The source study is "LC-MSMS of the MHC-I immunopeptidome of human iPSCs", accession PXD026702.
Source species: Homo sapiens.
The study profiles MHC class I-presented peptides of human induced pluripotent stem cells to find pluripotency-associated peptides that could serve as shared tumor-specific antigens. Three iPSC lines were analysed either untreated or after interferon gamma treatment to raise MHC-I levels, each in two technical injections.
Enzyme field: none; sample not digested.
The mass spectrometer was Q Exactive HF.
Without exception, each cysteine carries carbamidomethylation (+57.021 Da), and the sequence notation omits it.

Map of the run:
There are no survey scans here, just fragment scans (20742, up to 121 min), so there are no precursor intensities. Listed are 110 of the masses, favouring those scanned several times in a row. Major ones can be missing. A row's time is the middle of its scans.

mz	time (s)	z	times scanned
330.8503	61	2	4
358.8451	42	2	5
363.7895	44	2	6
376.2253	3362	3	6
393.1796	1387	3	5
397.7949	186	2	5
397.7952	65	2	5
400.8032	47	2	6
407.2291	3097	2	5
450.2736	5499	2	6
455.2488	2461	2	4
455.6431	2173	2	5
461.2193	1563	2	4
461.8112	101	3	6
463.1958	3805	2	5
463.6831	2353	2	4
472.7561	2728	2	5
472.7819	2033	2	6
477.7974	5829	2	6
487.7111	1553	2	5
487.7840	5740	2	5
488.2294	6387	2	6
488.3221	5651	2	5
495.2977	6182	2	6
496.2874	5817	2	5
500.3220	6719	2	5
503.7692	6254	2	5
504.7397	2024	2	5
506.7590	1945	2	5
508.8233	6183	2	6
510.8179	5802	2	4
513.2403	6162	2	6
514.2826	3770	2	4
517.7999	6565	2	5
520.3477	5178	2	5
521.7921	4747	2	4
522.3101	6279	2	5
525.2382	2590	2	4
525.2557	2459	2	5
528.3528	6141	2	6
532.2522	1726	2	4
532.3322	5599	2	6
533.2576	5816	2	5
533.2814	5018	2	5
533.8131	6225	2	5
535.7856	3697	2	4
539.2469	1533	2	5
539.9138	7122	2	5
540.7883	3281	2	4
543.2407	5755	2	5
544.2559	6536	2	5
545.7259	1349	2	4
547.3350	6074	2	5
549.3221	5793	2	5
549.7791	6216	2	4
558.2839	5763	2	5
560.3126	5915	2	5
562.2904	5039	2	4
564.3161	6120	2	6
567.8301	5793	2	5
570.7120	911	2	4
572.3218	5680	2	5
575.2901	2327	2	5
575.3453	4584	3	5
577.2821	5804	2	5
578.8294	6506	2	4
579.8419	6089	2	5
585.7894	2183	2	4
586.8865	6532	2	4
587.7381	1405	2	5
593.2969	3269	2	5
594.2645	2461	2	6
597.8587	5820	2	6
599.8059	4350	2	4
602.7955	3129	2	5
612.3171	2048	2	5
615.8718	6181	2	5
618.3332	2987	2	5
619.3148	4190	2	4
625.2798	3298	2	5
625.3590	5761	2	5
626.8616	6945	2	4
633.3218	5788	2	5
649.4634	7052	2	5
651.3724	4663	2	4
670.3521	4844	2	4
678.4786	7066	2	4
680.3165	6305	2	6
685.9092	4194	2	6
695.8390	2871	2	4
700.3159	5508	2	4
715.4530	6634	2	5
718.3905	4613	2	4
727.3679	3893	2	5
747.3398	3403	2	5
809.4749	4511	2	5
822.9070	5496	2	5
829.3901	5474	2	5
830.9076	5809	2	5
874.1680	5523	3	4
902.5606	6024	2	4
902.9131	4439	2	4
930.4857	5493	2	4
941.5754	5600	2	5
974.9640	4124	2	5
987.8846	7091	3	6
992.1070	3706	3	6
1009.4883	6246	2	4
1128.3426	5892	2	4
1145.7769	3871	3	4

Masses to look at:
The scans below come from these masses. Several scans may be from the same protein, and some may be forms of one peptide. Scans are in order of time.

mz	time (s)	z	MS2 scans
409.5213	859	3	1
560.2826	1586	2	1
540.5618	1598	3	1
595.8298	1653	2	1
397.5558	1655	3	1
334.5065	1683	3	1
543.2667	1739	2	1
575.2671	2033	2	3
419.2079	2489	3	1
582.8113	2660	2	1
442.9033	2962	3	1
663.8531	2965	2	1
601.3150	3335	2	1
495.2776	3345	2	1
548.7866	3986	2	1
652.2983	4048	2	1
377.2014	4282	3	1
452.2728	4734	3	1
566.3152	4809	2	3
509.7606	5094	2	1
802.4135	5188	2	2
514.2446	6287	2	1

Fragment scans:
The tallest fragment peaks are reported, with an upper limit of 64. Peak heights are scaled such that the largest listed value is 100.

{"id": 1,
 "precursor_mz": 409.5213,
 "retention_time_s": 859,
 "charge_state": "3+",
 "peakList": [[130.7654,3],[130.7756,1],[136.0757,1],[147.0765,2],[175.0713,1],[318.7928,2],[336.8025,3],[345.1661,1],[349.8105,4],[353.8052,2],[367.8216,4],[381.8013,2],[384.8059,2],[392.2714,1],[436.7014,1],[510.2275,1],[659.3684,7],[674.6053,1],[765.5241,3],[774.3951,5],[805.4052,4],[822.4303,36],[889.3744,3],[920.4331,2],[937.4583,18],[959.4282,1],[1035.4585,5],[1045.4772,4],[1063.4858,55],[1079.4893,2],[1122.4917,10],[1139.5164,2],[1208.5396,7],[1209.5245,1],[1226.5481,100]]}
Best hit: SSDDRRGDRY (very high, 99%)
Protein: RNA-binding protein 5 (RBM5, P52756)
Fragment annotation: {"prec": 1226.5481, "y6": 822.4303, "y7": 937.4583, "y9-NH3": 1122.4917, "y8-NH3": 1035.4585, "b9": 1045.4772, "y6-NH3": 805.4052, "b8": 889.3744, "a2": 147.0765, "y7-NH3": 920.4331, "y9": 1139.5164, "b2": 175.0713, "y4": 510.2275, "Y immonium": 136.0757}

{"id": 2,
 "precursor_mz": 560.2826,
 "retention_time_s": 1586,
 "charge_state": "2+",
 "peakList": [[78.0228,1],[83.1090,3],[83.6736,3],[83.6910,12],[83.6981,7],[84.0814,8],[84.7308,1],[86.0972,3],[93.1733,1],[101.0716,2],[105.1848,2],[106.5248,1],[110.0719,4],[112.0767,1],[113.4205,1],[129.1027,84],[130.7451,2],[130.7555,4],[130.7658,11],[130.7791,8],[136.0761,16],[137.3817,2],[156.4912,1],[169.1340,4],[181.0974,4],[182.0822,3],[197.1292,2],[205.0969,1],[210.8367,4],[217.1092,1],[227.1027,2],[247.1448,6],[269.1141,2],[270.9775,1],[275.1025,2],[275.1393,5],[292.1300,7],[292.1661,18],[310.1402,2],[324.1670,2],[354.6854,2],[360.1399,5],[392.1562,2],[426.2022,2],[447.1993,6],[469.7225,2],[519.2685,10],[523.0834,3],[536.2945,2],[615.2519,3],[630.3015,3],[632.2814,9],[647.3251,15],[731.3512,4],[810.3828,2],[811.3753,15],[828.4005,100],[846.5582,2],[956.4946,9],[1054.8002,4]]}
Best hit: YKPVANHQY (very high, 99%)
Protein: General transcription factor IIF subunit 2 (GTF2F2, P13984)
Fragment annotation: {"y7": 828.4005, "b2": 292.1661, "Y immonium": 136.0761, "y7-NH3": 811.3753, "internal-PVANHQ": 647.3251, "internal-PVANH": 519.2685, "y5": 632.2814, "y8": 956.4946, "K-NH3 immonium": 84.0814, "y2-H2O": 292.1300, "y3": 447.1993, "b2-NH3": 275.1393, "internal-PV-CO": 169.1340, "y6": 731.3512, "H immonium": 110.0719, "y1": 182.0822, "y5-NH3": 615.2519, "Q immonium": 101.0716, "internal-PV": 197.1292, "y2": 310.1402}

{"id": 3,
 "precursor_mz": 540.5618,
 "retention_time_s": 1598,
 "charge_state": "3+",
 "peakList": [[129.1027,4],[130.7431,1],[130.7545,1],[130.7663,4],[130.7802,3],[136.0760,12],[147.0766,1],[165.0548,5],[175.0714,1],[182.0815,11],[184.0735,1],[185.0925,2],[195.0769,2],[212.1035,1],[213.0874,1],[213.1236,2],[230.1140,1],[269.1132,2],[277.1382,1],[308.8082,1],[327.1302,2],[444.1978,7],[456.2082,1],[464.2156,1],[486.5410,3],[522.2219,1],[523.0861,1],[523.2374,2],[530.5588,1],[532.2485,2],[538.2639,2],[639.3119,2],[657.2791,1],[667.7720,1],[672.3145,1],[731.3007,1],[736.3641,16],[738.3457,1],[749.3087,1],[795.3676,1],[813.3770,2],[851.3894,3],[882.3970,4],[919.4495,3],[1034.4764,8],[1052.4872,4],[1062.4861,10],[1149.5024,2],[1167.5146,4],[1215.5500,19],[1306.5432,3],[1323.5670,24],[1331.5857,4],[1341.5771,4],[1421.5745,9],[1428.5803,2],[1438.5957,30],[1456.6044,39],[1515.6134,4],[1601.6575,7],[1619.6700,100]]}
Relative to scan 1, the neutral mass is about 393.12 Da heavier. Shared peaks include scan 1's b2. Shifted by that mass: that scan's b9 to 1438.5957 (b12 here), y6 to 1215.5500 (y9 here).
Best hit: SSDDRRGDRYDDY (very high, 99%)
Protein: RNA-binding protein 5 (RBM5, P52756)
Fragment annotation: {"prec": 1619.6700, "b12": 1438.5957, "b11": 1323.5670, "y9": 1215.5500, "Y immonium": 136.0760, "y1": 182.0815, "b12-NH3": 1421.5745, "y10+++": 444.1978, "y12-NH3": 1515.6134, "b11-NH3": 1306.5432, "y11-NH3": 1428.5803, "b9++": 523.2374, "y5": 731.3007, "a2": 147.0766, "y10-NH3++": 657.2791, "b2": 175.0714}

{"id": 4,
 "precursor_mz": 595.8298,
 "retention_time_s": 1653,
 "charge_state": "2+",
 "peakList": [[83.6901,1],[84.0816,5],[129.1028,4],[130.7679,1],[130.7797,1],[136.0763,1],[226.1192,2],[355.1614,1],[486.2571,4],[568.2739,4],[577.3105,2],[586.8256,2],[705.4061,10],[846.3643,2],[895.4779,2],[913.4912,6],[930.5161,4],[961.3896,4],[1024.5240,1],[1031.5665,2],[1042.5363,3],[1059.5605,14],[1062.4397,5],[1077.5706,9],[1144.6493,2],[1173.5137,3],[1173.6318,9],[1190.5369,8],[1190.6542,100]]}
Best hit: RKYEKPQEL (very high, 99%)
Protein: Lysine-specific demethylase 2B (KDM2B, Q8NHM5)
Fragment annotation: {"prec": 1190.6542, "b8": 1059.5605, "b5": 705.4061, "b7-NH3": 913.4912, "K-NH3 immonium": 84.0816, "b7": 930.5161, "y4": 486.2571, "b8-NH3": 1042.5363, "b4": 577.3105, "a8": 1031.5665, "prec-H2O++": 586.8256, "internal-PQE": 355.1614, "Y immonium": 136.0763}

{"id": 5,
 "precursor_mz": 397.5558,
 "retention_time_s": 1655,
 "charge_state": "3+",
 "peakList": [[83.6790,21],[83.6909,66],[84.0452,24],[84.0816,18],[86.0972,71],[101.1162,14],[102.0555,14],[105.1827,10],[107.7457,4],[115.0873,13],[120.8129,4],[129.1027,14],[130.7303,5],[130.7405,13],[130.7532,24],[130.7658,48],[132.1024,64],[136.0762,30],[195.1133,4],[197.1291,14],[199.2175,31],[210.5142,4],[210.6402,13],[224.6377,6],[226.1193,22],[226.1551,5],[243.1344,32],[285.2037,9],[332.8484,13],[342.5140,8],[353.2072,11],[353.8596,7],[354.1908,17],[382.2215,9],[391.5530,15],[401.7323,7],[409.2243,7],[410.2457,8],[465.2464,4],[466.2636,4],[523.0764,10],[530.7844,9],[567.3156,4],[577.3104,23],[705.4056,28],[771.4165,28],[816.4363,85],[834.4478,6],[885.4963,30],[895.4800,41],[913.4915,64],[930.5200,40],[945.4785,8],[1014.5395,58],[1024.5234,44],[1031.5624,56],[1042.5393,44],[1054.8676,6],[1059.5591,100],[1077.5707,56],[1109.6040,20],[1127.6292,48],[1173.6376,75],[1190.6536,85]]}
The same neutral mass as scan 4, at another charge and at about the same time. Shared peaks include scan 4's b4, b5, b7 and b8.
Best hit: RKYEKPQEL (very high, 99%)
Protein: Lysine-specific demethylase 2B (KDM2B, Q8NHM5)
Fragment annotation: {"b8": 1059.5591, "prec": 1190.6536, "L/I immonium": 86.0972, "b7-NH3": 913.4915, "y1": 132.1024, "a8": 1031.5624, "b8-NH3": 1042.5393, "b7": 930.5200, "y2-H2O": 243.1344, "Y immonium": 136.0762, "b5": 705.4056, "E-H2O immonium": 84.0452, "b4": 577.3104, "K-NH3 immonium": 84.0816, "prec-H2O+++": 391.5530, "E immonium": 102.0555, "b5++": 353.2072, "b2": 285.2037, "b6++": 401.7323, "b3++": 224.6377}

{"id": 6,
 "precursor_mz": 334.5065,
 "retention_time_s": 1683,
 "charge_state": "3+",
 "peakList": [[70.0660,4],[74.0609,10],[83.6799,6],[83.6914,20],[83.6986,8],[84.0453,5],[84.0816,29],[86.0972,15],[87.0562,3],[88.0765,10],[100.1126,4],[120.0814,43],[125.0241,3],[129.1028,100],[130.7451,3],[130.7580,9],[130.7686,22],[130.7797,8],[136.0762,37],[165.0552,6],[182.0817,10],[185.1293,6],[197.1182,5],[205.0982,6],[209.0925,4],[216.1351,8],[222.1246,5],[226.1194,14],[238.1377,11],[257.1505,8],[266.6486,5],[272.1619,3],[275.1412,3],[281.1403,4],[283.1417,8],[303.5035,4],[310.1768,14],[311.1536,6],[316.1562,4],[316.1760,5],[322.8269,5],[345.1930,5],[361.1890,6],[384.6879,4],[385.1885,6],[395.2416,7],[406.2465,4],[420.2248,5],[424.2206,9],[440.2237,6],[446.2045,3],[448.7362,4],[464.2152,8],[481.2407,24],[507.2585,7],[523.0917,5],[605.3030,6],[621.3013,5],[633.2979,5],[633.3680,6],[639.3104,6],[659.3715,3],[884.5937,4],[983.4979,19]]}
Best hit: SKFGTGNKY (very high, 99%)
Protein: Insulin-degrading enzyme (IDE, P14735)
Fragment annotation: {"F immonium": 120.0814, "Y immonium": 136.0762, "K-NH3 immonium": 84.0816, "y4": 481.2407, "y2": 310.1768, "y1": 182.0817, "T immonium": 74.0609, "y3": 424.2206, "y4-NH3": 464.2152, "b2": 216.1351, "y6": 639.3104, "y6-H2O++": 311.1536, "b3-H2O": 345.1930, "y6-H2O": 621.3013, "b4": 420.2248, "y8-H2O++": 448.7362, "b6-NH3++": 281.1403, "y7-H2O++": 384.6879, "N immonium": 87.0562}

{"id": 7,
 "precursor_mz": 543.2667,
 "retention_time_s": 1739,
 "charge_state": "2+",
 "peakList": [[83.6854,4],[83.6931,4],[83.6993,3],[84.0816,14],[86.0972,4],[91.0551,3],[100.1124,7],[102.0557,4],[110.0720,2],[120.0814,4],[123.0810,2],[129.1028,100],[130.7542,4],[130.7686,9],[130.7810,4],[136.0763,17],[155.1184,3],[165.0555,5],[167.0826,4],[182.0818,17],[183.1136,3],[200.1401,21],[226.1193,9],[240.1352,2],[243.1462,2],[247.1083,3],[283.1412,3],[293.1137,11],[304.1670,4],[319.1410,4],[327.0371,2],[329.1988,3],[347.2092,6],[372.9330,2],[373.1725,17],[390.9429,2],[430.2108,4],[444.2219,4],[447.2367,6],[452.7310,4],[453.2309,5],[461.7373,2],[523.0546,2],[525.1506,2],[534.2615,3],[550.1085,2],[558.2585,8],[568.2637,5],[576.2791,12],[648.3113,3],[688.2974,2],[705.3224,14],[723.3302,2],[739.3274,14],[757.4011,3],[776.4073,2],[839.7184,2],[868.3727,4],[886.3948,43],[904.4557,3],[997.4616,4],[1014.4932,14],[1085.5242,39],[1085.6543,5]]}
Best hit: AKFGNKEEY (very high, 99%)
Protein: Ras GTPase-activating protein nGAP (RASAL2, Q9UJF2)
Fragment annotation: {"y7": 886.3948, "prec": 1085.5242, "b2": 200.1401, "Y immonium": 136.0763, "y1": 182.0818, "K-NH3 immonium": 84.0816, "y8": 1014.4932, "y6": 739.3274, "y2-H2O": 293.1137, "b3": 347.2092, "internal-KFGN": 447.2367, "y4": 568.2637, "b8-NH3++": 444.2219, "internal-FGN": 319.1410, "E immonium": 102.0557, "y8-NH3": 997.4616, "F immonium": 120.0814, "b8++": 452.7310, "b7-H2O": 757.4011, "b3-H2O": 329.1988, "b2-NH3": 183.1136, "b8": 904.4557, "prec-H2O++": 534.2615}

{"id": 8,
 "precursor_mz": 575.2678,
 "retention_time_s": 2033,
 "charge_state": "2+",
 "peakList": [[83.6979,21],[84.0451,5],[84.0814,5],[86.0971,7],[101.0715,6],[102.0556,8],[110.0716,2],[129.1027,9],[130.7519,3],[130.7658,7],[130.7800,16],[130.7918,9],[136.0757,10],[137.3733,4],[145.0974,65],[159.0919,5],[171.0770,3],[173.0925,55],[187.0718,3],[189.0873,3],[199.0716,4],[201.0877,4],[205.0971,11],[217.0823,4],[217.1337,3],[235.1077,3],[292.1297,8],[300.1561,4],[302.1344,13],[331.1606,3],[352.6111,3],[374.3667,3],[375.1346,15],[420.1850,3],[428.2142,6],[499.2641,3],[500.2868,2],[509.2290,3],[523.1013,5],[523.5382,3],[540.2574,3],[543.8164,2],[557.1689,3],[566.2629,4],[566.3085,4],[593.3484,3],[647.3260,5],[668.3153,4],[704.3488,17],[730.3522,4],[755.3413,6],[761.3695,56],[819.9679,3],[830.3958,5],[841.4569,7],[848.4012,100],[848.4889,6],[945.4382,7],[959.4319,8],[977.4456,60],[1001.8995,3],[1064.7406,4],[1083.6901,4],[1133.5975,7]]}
Best hit: TAESGGARQSW (very high, 99%)
Protein: Arf-GAP with Rho-GAP domain, ANK repeat and PH domain-containing protein 3 (ARAP3, Q8WWN8)
Fragment annotation: {"y8": 848.4012, "a2": 145.0974, "y9": 977.4456, "y7": 761.3695, "b2": 173.0925, "y6": 704.3488, "b3": 302.1344, "y1": 205.0971, "y2": 292.1297, "y9-H2O": 959.4319, "E immonium": 102.0556, "b10": 945.4382, "Q immonium": 101.0715, "W immonium": 159.0919, "y5": 647.3260, "y8-H2O": 830.3958, "E-H2O immonium": 84.0451, "internal-ES-H2O": 199.0716, "internal-ES": 217.0823, "b8": 730.3522, "prec-H2O++": 566.2629, "internal-AE": 201.0877, "y3": 420.1850, "internal-ES-CO": 189.0873}

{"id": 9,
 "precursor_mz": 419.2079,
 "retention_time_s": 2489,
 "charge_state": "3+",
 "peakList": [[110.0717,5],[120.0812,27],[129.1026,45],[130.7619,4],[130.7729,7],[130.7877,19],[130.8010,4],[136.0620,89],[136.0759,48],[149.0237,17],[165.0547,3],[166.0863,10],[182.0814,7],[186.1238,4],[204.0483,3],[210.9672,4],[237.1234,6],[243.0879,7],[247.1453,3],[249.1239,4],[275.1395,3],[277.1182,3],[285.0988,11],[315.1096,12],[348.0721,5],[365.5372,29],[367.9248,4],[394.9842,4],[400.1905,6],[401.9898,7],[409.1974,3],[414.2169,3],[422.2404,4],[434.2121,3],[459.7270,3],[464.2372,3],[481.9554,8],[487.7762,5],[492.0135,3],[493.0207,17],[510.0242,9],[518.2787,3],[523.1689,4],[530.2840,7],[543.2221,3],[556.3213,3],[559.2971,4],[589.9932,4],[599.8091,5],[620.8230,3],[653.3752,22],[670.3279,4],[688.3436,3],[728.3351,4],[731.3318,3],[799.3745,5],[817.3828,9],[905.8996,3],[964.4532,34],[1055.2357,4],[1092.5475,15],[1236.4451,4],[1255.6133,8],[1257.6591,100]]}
Best hit: YKFEEHGKAF (very high, 99%)
Protein: Zinc finger protein 107 (ZNF107, Q9UII5)
Fragment annotation: {"Y immonium": 136.0759, "y8": 964.4532, "F immonium": 120.0812, "y9": 1092.5475, "y1": 166.0863, "y7": 817.3828, "prec": 1255.6133, "y2": 237.1234, "y7-H2O++": 400.1905, "H immonium": 110.0717, "y7-H2O": 799.3745, "y4": 422.2404, "y6-H2O": 670.3279, "y5": 559.2971, "y7++": 409.1974, "y6": 688.3436, "b2-NH3": 275.1395, "internal-FEEH": 543.2221}

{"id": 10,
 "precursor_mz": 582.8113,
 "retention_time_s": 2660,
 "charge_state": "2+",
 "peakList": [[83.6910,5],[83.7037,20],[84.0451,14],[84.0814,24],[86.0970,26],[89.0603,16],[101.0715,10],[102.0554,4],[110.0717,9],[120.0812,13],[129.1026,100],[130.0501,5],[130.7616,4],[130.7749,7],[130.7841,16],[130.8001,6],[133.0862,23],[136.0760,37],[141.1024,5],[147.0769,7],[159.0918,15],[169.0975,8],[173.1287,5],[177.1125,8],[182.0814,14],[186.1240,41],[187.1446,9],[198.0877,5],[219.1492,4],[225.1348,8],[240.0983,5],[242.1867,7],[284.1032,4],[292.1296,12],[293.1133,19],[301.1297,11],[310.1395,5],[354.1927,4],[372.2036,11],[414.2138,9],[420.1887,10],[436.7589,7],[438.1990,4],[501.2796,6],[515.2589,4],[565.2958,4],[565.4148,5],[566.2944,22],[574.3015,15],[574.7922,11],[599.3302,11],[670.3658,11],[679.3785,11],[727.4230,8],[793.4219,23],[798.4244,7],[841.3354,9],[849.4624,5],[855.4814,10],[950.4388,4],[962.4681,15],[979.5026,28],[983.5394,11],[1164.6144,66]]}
Best hit: GKWNLKQQY (very high, 99%)
Protein: G2/mitotic-specific cyclin-B2 (CCNB2, O95067)
Fragment annotation: {"prec": 1164.6144, "b2": 186.1240, "Y immonium": 136.0760, "y7": 979.5026, "L/I immonium": 86.0970, "K-NH3 immonium": 84.0814, "y6": 793.4219, "y4": 566.2944, "y2-NH3": 293.1133, "y7-NH3": 962.4681, "W immonium": 159.0918, "prec-NH3++": 574.3015, "Q-NH3 immonium": 84.0451, "y1": 182.0814, "y2-H2O": 292.1296, "y5": 679.3785, "b8": 983.5394, "b5": 599.3302, "b3": 372.2036, "Q immonium": 101.0715, "b7": 855.4814, "y3-H2O": 420.1887, "internal-WNL": 414.2138, "b2-NH3": 169.0975, "b6": 727.4230, "y2": 310.1395, "y3": 438.1990, "b3-H2O": 354.1927}

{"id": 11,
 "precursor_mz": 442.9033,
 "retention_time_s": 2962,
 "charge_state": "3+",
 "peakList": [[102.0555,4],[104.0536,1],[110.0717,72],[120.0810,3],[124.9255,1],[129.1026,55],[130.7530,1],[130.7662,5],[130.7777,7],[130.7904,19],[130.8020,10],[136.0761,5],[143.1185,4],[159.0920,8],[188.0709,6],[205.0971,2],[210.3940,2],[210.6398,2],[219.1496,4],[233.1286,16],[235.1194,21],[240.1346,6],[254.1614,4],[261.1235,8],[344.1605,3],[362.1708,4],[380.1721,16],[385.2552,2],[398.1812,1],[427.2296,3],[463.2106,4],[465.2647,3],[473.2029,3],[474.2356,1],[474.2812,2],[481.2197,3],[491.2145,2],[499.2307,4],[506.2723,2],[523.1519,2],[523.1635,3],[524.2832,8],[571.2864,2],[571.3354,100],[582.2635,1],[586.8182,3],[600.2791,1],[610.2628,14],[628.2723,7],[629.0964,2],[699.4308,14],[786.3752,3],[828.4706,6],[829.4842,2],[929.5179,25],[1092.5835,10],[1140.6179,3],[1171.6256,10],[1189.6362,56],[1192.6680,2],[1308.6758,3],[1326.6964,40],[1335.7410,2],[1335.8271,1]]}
Best hit: HPYTEKPRLW (very high, 99%)
Protein: Kelch domain-containing protein 2 (KLHDC2, Q9Y2U9)
Fragment annotation: {"y4": 571.3354, "H immonium": 110.0717, "y9": 1189.6362, "prec": 1326.6964, "y7": 929.5179, "b2": 235.1194, "b3-H2O": 380.1721, "internal-PY-CO": 233.1286, "b5-H2O": 610.2628, "y5": 699.4308, "y9-H2O": 1171.6256, "y8": 1092.5835, "W immonium": 159.0920, "internal-PY": 261.1235, "b5": 628.2723, "y6": 828.4706, "Y immonium": 136.0761, "E immonium": 102.0555, "internal-PYT": 362.1708, "b4": 499.2307, "internal-PR": 254.1614, "y7++": 465.2647, "b4-H2O": 481.2197, "internal-PYT-H2O": 344.1605, "y3": 474.2812, "y1": 205.0971, "internal-PYTE": 491.2145, "b3": 398.1812, "a5": 600.2791}

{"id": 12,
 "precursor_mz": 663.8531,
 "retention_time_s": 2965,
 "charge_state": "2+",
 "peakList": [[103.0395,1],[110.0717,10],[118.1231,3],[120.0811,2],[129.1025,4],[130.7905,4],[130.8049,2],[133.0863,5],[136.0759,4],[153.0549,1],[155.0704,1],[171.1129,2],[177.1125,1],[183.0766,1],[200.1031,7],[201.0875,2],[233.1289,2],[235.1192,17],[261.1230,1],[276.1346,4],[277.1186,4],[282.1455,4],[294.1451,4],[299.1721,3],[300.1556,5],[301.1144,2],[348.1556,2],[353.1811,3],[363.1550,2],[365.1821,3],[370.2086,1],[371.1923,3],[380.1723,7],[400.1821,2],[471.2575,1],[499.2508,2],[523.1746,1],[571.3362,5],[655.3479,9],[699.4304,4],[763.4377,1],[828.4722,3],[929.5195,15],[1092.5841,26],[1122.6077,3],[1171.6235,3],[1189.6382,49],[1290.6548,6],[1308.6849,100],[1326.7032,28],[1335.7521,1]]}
Same neutral mass as scan 11, in a different charge state and at about the same time. Recurring here: that scan's b2, y4, y5, y6, y7, y8 and y9.
Best hit: HPYTEKPRLW (very high, 99%)
Protein: Kelch domain-containing protein 2 (KLHDC2, Q9Y2U9)
Fragment annotation: {"y9": 1189.6382, "prec": 1326.7032, "y8": 1092.5841, "b2": 235.1192, "y7": 929.5195, "H immonium": 110.0717, "b3-H2O": 380.1723, "y4": 571.3362, "y5": 699.4304, "Y immonium": 136.0759, "y6": 828.4722, "y9-H2O": 1171.6235, "b9": 1122.6077, "internal-PY-CO": 233.1289, "internal-PY": 261.1230}

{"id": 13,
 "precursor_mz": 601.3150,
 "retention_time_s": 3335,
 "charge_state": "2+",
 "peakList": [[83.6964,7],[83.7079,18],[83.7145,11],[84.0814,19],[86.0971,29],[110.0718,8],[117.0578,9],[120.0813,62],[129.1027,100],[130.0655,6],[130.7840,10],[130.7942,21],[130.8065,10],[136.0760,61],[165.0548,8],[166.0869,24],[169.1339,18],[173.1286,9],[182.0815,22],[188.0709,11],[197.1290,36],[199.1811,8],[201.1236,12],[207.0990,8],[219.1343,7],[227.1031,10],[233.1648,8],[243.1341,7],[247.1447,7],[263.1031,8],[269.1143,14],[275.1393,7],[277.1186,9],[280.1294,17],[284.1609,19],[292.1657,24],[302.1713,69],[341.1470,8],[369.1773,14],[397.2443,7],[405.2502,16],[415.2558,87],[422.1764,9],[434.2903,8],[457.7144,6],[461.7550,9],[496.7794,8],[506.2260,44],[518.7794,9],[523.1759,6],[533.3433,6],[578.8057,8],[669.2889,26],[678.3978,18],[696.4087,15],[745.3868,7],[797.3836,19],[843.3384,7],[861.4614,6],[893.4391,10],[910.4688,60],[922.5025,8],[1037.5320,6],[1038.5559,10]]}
Best hit: YKIKYPENF (very high, 99%)
Protein: Serine/threonine-protein phosphatase PP1-alpha catalytic subunit (PPP1CA, P62136) (or a close relative)
Fragment annotation: {"F immonium": 120.0813, "Y immonium": 136.0760, "y7": 910.4688, "y4": 506.2260, "L/I immonium": 86.0971, "y5": 669.2889, "b2": 292.1657, "y1": 166.0869, "K-NH3 immonium": 84.0814, "y6": 797.3836, "b5-H2O": 678.3978, "y2": 280.1294, "b3": 405.2502, "b5": 696.4087, "y8": 1038.5559, "internal-PE": 227.1031, "y7-NH3": 893.4391, "b8++": 518.7794, "b7++": 461.7550, "y2-NH3": 263.1031, "internal-PEN": 341.1470, "b7": 922.5025, "b2-NH3": 275.1393, "b4": 533.3433}

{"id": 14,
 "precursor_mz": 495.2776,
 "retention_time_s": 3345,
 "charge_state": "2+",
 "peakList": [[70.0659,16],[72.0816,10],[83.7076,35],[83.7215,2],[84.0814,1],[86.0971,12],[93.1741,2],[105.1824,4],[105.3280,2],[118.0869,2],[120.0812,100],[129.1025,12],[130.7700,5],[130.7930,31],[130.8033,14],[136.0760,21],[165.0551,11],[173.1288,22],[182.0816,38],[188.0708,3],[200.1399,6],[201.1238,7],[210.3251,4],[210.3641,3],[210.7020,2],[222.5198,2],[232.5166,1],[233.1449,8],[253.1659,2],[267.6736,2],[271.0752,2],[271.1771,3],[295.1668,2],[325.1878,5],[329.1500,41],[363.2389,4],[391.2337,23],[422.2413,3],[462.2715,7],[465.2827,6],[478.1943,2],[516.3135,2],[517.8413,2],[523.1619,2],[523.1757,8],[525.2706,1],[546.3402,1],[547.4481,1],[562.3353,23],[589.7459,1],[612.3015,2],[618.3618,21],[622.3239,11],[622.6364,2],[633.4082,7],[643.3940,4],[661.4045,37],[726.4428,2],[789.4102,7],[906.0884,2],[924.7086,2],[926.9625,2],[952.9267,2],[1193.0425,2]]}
Best hit: AKAPPPVFY (very high, 99%)
Protein: Drebrin (DBN1, Q16643)
Fragment annotation: {"F immonium": 120.0812, "y2": 329.1500, "y1": 182.0816, "b7": 661.4045, "internal-PPPV": 391.2337, "b6": 562.3353, "Y immonium": 136.0760, "P immonium": 70.0659, "y5": 622.3239, "V immonium": 72.0816, "b5++": 233.1449, "a7": 633.4082, "b5": 465.2827, "b2": 200.1399, "b7-H2O": 643.3940, "b3": 271.1771, "b3-H2O": 253.1659, "K-NH3 immonium": 84.0814, "y4": 525.2706}

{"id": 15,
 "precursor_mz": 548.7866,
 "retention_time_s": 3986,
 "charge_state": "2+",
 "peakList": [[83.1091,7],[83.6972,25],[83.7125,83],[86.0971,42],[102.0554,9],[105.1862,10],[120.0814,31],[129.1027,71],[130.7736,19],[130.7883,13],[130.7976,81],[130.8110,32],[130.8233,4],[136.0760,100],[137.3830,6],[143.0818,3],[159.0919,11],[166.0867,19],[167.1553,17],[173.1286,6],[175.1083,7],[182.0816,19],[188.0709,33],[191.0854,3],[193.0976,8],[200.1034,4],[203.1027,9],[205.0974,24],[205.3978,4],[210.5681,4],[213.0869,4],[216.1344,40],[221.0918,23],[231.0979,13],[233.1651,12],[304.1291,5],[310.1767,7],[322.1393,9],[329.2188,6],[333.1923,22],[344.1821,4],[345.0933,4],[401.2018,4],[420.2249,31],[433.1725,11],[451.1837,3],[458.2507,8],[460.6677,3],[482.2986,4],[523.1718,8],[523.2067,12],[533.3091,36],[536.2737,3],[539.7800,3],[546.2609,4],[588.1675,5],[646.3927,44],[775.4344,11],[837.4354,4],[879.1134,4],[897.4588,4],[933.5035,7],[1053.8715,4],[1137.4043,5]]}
Best hit: YGTEIISKW (very high, 99%)
Protein: Tuftelin-interacting protein 11 (TFIP11, Q9UBB9)
Fragment annotation: {"Y immonium": 136.0760, "y5": 646.3927, "L/I immonium": 86.0971, "y4": 533.3091, "y3": 420.2249, "y1": 205.0974, "b2": 221.0918, "y2": 333.1923, "W immonium": 159.0919, "b4-H2O": 433.1725, "y6": 775.4344, "b3": 322.1393, "E immonium": 102.0554, "y8-H2O++": 458.2507, "a2": 193.0976, "y8": 933.5035, "internal-ISK": 329.2188, "b3-H2O": 304.1291, "b5-H2O": 546.2609, "internal-TEI": 344.1821, "internal-GTEI": 401.2018, "prec-H2O++": 539.7800, "b4": 451.1837}

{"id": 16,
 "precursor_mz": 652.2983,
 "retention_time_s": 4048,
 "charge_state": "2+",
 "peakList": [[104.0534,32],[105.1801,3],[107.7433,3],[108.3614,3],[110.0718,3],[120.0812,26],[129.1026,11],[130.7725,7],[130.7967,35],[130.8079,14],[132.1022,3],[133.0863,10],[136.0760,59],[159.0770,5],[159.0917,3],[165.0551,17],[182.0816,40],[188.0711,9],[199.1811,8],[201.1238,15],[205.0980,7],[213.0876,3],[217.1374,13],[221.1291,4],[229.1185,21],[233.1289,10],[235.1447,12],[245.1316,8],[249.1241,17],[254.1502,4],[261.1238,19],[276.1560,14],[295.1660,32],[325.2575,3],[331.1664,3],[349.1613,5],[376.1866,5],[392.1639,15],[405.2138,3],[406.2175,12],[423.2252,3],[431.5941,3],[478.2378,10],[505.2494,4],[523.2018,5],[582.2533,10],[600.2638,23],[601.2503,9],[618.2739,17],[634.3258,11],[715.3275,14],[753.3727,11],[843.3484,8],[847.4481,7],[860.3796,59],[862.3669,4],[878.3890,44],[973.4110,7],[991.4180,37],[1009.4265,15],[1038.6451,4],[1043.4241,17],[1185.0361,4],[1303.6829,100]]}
Best hit: QTETGTPYMLY (very high, 99%)
Protein: Ribonucleoside-diphosphate reductase large subunit (RRM1, P23921)
Fragment annotation: {"b8-H2O": 860.3796, "Y immonium": 136.0760, "b8": 878.3890, "y1": 182.0816, "b9-H2O": 991.4180, "M immonium": 104.0534, "y2": 295.1660, "b6-H2O": 600.2638, "internal-PY": 261.1238, "b6": 618.2739, "internal-PYM": 392.1639, "b9": 1009.4265, "b7": 715.3275, "internal-ML-CO": 217.1374, "internal-PY-CO": 233.1289, "b6-NH3": 601.2503, "internal-ML": 245.1316, "internal-TG": 159.0770, "internal-PYML": 505.2494, "b2-NH3": 213.0876}

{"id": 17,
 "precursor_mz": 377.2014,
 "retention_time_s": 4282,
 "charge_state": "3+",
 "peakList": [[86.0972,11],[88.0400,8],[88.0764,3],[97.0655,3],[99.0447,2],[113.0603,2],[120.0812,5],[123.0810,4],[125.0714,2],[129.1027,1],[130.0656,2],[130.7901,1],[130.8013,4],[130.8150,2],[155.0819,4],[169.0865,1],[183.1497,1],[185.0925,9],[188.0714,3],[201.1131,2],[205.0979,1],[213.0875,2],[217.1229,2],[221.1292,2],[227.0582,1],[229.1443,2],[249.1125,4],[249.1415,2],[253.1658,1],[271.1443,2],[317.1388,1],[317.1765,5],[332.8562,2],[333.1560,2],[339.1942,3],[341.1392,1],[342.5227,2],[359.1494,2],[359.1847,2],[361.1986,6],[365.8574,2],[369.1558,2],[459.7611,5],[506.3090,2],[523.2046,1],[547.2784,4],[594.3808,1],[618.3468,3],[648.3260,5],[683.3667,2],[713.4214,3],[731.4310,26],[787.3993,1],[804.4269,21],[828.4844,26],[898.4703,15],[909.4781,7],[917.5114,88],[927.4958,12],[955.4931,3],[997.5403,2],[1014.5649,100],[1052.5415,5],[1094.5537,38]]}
Best hit: DPLRTWRW (very high, 99%)
Protein: TLC domain-containing protein 1 (TLCD1, Q96CP7)
Fragment annotation: {"y7": 1014.5649, "y6": 917.5114, "y5": 804.4269, "L/I immonium": 86.0972, "a2": 185.0925, "a1": 88.0400, "y2": 361.1986, "y4": 648.3260, "y3": 547.2784, "y7-NH3": 997.5403, "b2": 213.0875, "y1": 205.0979, "y5-NH3": 787.3993}

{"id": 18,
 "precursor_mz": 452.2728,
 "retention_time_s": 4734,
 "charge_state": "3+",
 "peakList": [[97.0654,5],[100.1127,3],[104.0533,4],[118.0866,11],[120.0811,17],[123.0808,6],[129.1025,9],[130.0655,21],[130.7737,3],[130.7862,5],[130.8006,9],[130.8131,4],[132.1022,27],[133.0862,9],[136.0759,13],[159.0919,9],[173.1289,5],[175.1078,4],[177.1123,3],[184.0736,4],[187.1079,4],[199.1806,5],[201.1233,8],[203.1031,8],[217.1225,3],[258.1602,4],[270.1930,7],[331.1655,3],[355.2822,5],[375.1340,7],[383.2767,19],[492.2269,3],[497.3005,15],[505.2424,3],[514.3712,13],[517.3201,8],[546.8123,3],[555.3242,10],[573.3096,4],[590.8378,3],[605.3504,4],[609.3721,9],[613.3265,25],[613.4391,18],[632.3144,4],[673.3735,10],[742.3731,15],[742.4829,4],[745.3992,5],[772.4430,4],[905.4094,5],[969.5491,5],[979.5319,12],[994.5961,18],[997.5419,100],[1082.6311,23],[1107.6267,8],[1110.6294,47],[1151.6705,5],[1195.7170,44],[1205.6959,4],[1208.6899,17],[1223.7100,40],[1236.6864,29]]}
Best hit: RLIDDEVRILI (very high, 99%)
Protein: Mitochondrial inner membrane m-AAA protease component AFG3L2 (AFG3L2, Q9Y4W6)
Fragment annotation: {"b8": 997.5419, "b9": 1110.6294, "a10": 1195.7170, "b10": 1223.7100, "y1": 132.1022, "b5": 613.3265, "a9": 1082.6311, "b3": 383.2767, "y5": 613.4391, "b6": 742.3731, "y4": 514.3712, "b8-H2O": 979.5319, "b2": 270.1930, "a8": 969.5491, "a3": 355.2822, "b10-H2O": 1205.6959, "y6": 742.4829, "b9-H2O++": 546.8123}

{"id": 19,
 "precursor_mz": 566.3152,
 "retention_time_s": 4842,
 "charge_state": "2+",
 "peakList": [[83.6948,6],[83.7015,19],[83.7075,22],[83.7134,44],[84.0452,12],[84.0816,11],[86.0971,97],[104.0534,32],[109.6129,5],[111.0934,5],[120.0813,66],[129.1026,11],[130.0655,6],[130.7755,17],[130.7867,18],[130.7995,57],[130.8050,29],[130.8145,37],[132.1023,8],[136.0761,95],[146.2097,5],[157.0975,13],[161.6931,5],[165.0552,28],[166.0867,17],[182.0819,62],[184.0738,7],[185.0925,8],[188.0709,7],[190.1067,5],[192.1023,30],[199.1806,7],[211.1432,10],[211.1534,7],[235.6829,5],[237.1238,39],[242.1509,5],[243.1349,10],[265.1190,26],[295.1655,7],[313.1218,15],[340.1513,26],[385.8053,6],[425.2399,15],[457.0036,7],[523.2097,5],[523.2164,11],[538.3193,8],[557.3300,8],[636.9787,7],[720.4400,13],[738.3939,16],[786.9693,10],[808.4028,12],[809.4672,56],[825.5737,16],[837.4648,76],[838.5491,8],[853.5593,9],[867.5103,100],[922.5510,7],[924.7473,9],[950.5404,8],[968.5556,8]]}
Best hit: YTFGRIVIY (very high, 99%)
Protein: Tuftelin-interacting protein 11 (TFIP11, Q9UBB9)
Fragment annotation: {"y7": 867.5103, "L/I immonium": 86.0971, "Y immonium": 136.0761, "b7": 837.4648, "F immonium": 120.0813, "y1": 182.0819, "a7": 809.4672, "a2": 237.1238, "b2": 265.1190, "b6": 738.3939, "y6": 720.4400, "b8": 950.5404, "y8": 968.5556, "a8": 922.5510, "y2": 295.1655}

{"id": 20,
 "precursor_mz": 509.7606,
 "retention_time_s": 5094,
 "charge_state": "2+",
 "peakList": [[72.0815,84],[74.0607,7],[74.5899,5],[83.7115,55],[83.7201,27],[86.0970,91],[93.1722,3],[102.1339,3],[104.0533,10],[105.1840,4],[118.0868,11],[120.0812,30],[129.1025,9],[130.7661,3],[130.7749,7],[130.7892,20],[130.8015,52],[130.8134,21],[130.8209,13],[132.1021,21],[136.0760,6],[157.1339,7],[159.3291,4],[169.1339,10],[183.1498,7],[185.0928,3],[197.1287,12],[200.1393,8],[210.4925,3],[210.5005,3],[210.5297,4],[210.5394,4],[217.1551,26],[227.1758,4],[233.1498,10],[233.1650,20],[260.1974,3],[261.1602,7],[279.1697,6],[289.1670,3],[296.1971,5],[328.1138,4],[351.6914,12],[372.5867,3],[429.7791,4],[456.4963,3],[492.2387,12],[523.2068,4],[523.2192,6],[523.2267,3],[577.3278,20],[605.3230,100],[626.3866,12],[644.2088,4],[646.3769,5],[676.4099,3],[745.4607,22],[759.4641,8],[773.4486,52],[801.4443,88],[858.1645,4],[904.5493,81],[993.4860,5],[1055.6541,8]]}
Best hit: unassigned

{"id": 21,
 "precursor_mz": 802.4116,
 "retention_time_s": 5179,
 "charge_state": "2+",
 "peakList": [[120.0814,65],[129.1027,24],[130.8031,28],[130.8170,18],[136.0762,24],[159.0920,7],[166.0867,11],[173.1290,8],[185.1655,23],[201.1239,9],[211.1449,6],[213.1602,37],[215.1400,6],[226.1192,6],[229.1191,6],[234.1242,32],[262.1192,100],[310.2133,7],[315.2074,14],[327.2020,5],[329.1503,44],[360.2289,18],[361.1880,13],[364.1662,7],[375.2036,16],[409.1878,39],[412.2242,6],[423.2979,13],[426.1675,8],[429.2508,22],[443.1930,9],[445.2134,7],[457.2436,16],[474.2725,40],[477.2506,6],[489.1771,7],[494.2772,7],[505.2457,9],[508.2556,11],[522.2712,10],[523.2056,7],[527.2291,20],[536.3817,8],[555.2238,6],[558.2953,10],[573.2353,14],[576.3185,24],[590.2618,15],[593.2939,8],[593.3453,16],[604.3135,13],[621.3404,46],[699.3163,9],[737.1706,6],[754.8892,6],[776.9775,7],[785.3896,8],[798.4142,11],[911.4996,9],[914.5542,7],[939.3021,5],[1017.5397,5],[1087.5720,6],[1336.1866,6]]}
Best hit: no reliable match

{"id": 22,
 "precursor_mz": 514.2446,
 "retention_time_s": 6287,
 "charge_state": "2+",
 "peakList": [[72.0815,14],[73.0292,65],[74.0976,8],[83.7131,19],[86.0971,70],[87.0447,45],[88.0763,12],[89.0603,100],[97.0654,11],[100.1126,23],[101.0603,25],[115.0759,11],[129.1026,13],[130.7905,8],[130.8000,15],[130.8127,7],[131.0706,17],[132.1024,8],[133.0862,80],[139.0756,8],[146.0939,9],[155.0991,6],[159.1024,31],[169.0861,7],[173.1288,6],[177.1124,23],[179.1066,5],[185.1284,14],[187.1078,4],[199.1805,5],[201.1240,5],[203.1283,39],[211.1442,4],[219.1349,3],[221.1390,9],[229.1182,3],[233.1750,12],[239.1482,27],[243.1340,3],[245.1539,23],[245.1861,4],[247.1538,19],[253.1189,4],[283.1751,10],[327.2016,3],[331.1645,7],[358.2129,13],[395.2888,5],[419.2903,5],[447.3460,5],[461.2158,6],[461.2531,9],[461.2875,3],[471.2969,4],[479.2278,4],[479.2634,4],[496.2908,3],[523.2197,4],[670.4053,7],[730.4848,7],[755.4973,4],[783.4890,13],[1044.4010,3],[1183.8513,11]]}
Best hit: unidentified

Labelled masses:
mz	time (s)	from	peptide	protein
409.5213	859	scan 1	SSDDRRGDRY	RBM5
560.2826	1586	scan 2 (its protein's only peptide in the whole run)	YKPVANHQY	GTF2F2 (rests on one peptide)
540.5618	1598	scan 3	SSDDRRGDRYDDY	RBM5
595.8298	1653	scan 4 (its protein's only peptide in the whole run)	RKYEKPQEL	KDM2B (rests on one peptide)
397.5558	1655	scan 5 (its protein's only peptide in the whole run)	RKYEKPQEL	KDM2B (rests on one peptide)
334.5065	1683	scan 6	SKFGTGNKY	IDE
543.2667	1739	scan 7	AKFGNKEEY	RASAL2
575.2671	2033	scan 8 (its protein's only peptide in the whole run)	TAESGGARQSW	ARAP3 (rests on one peptide)
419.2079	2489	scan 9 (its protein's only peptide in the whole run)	YKFEEHGKAF	ZNF107 (rests on one peptide)
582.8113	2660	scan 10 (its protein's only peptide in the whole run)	GKWNLKQQY	CCNB2 (rests on one peptide)
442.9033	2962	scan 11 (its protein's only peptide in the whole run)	HPYTEKPRLW	KLHDC2 (rests on one peptide)
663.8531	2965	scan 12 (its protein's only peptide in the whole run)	HPYTEKPRLW	KLHDC2 (rests on one peptide)
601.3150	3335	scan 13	YKIKYPENF	PPP1CA (or a close relative)
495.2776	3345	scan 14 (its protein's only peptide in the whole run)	AKAPPPVFY	DBN1 (rests on one peptide)
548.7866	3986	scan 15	YGTEIISKW	TFIP11
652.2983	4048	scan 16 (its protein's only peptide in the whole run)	QTETGTPYMLY	RRM1 (rests on one peptide)
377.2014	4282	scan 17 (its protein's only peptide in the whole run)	DPLRTWRW	TLCD1 (rests on one peptide)
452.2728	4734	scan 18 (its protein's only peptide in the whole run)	RLIDDEVRILI	AFG3L2 (rests on one peptide)
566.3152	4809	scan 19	YTFGRIVIY	TFIP11
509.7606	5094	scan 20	no label	-
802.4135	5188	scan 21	no label	-
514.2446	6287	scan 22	no label	-

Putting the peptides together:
- Scans 1 and 3: 2 peptides of RNA-binding protein 5 (RBM5, P52756). These scans cover residues 42-54 of its 815 residues.
- Scans 15 and 19: 2 peptides of Tuftelin-interacting protein 11 (TFIP11, Q9UBB9). These scans cover residues 447-455 and 802-810 of its 837 residues.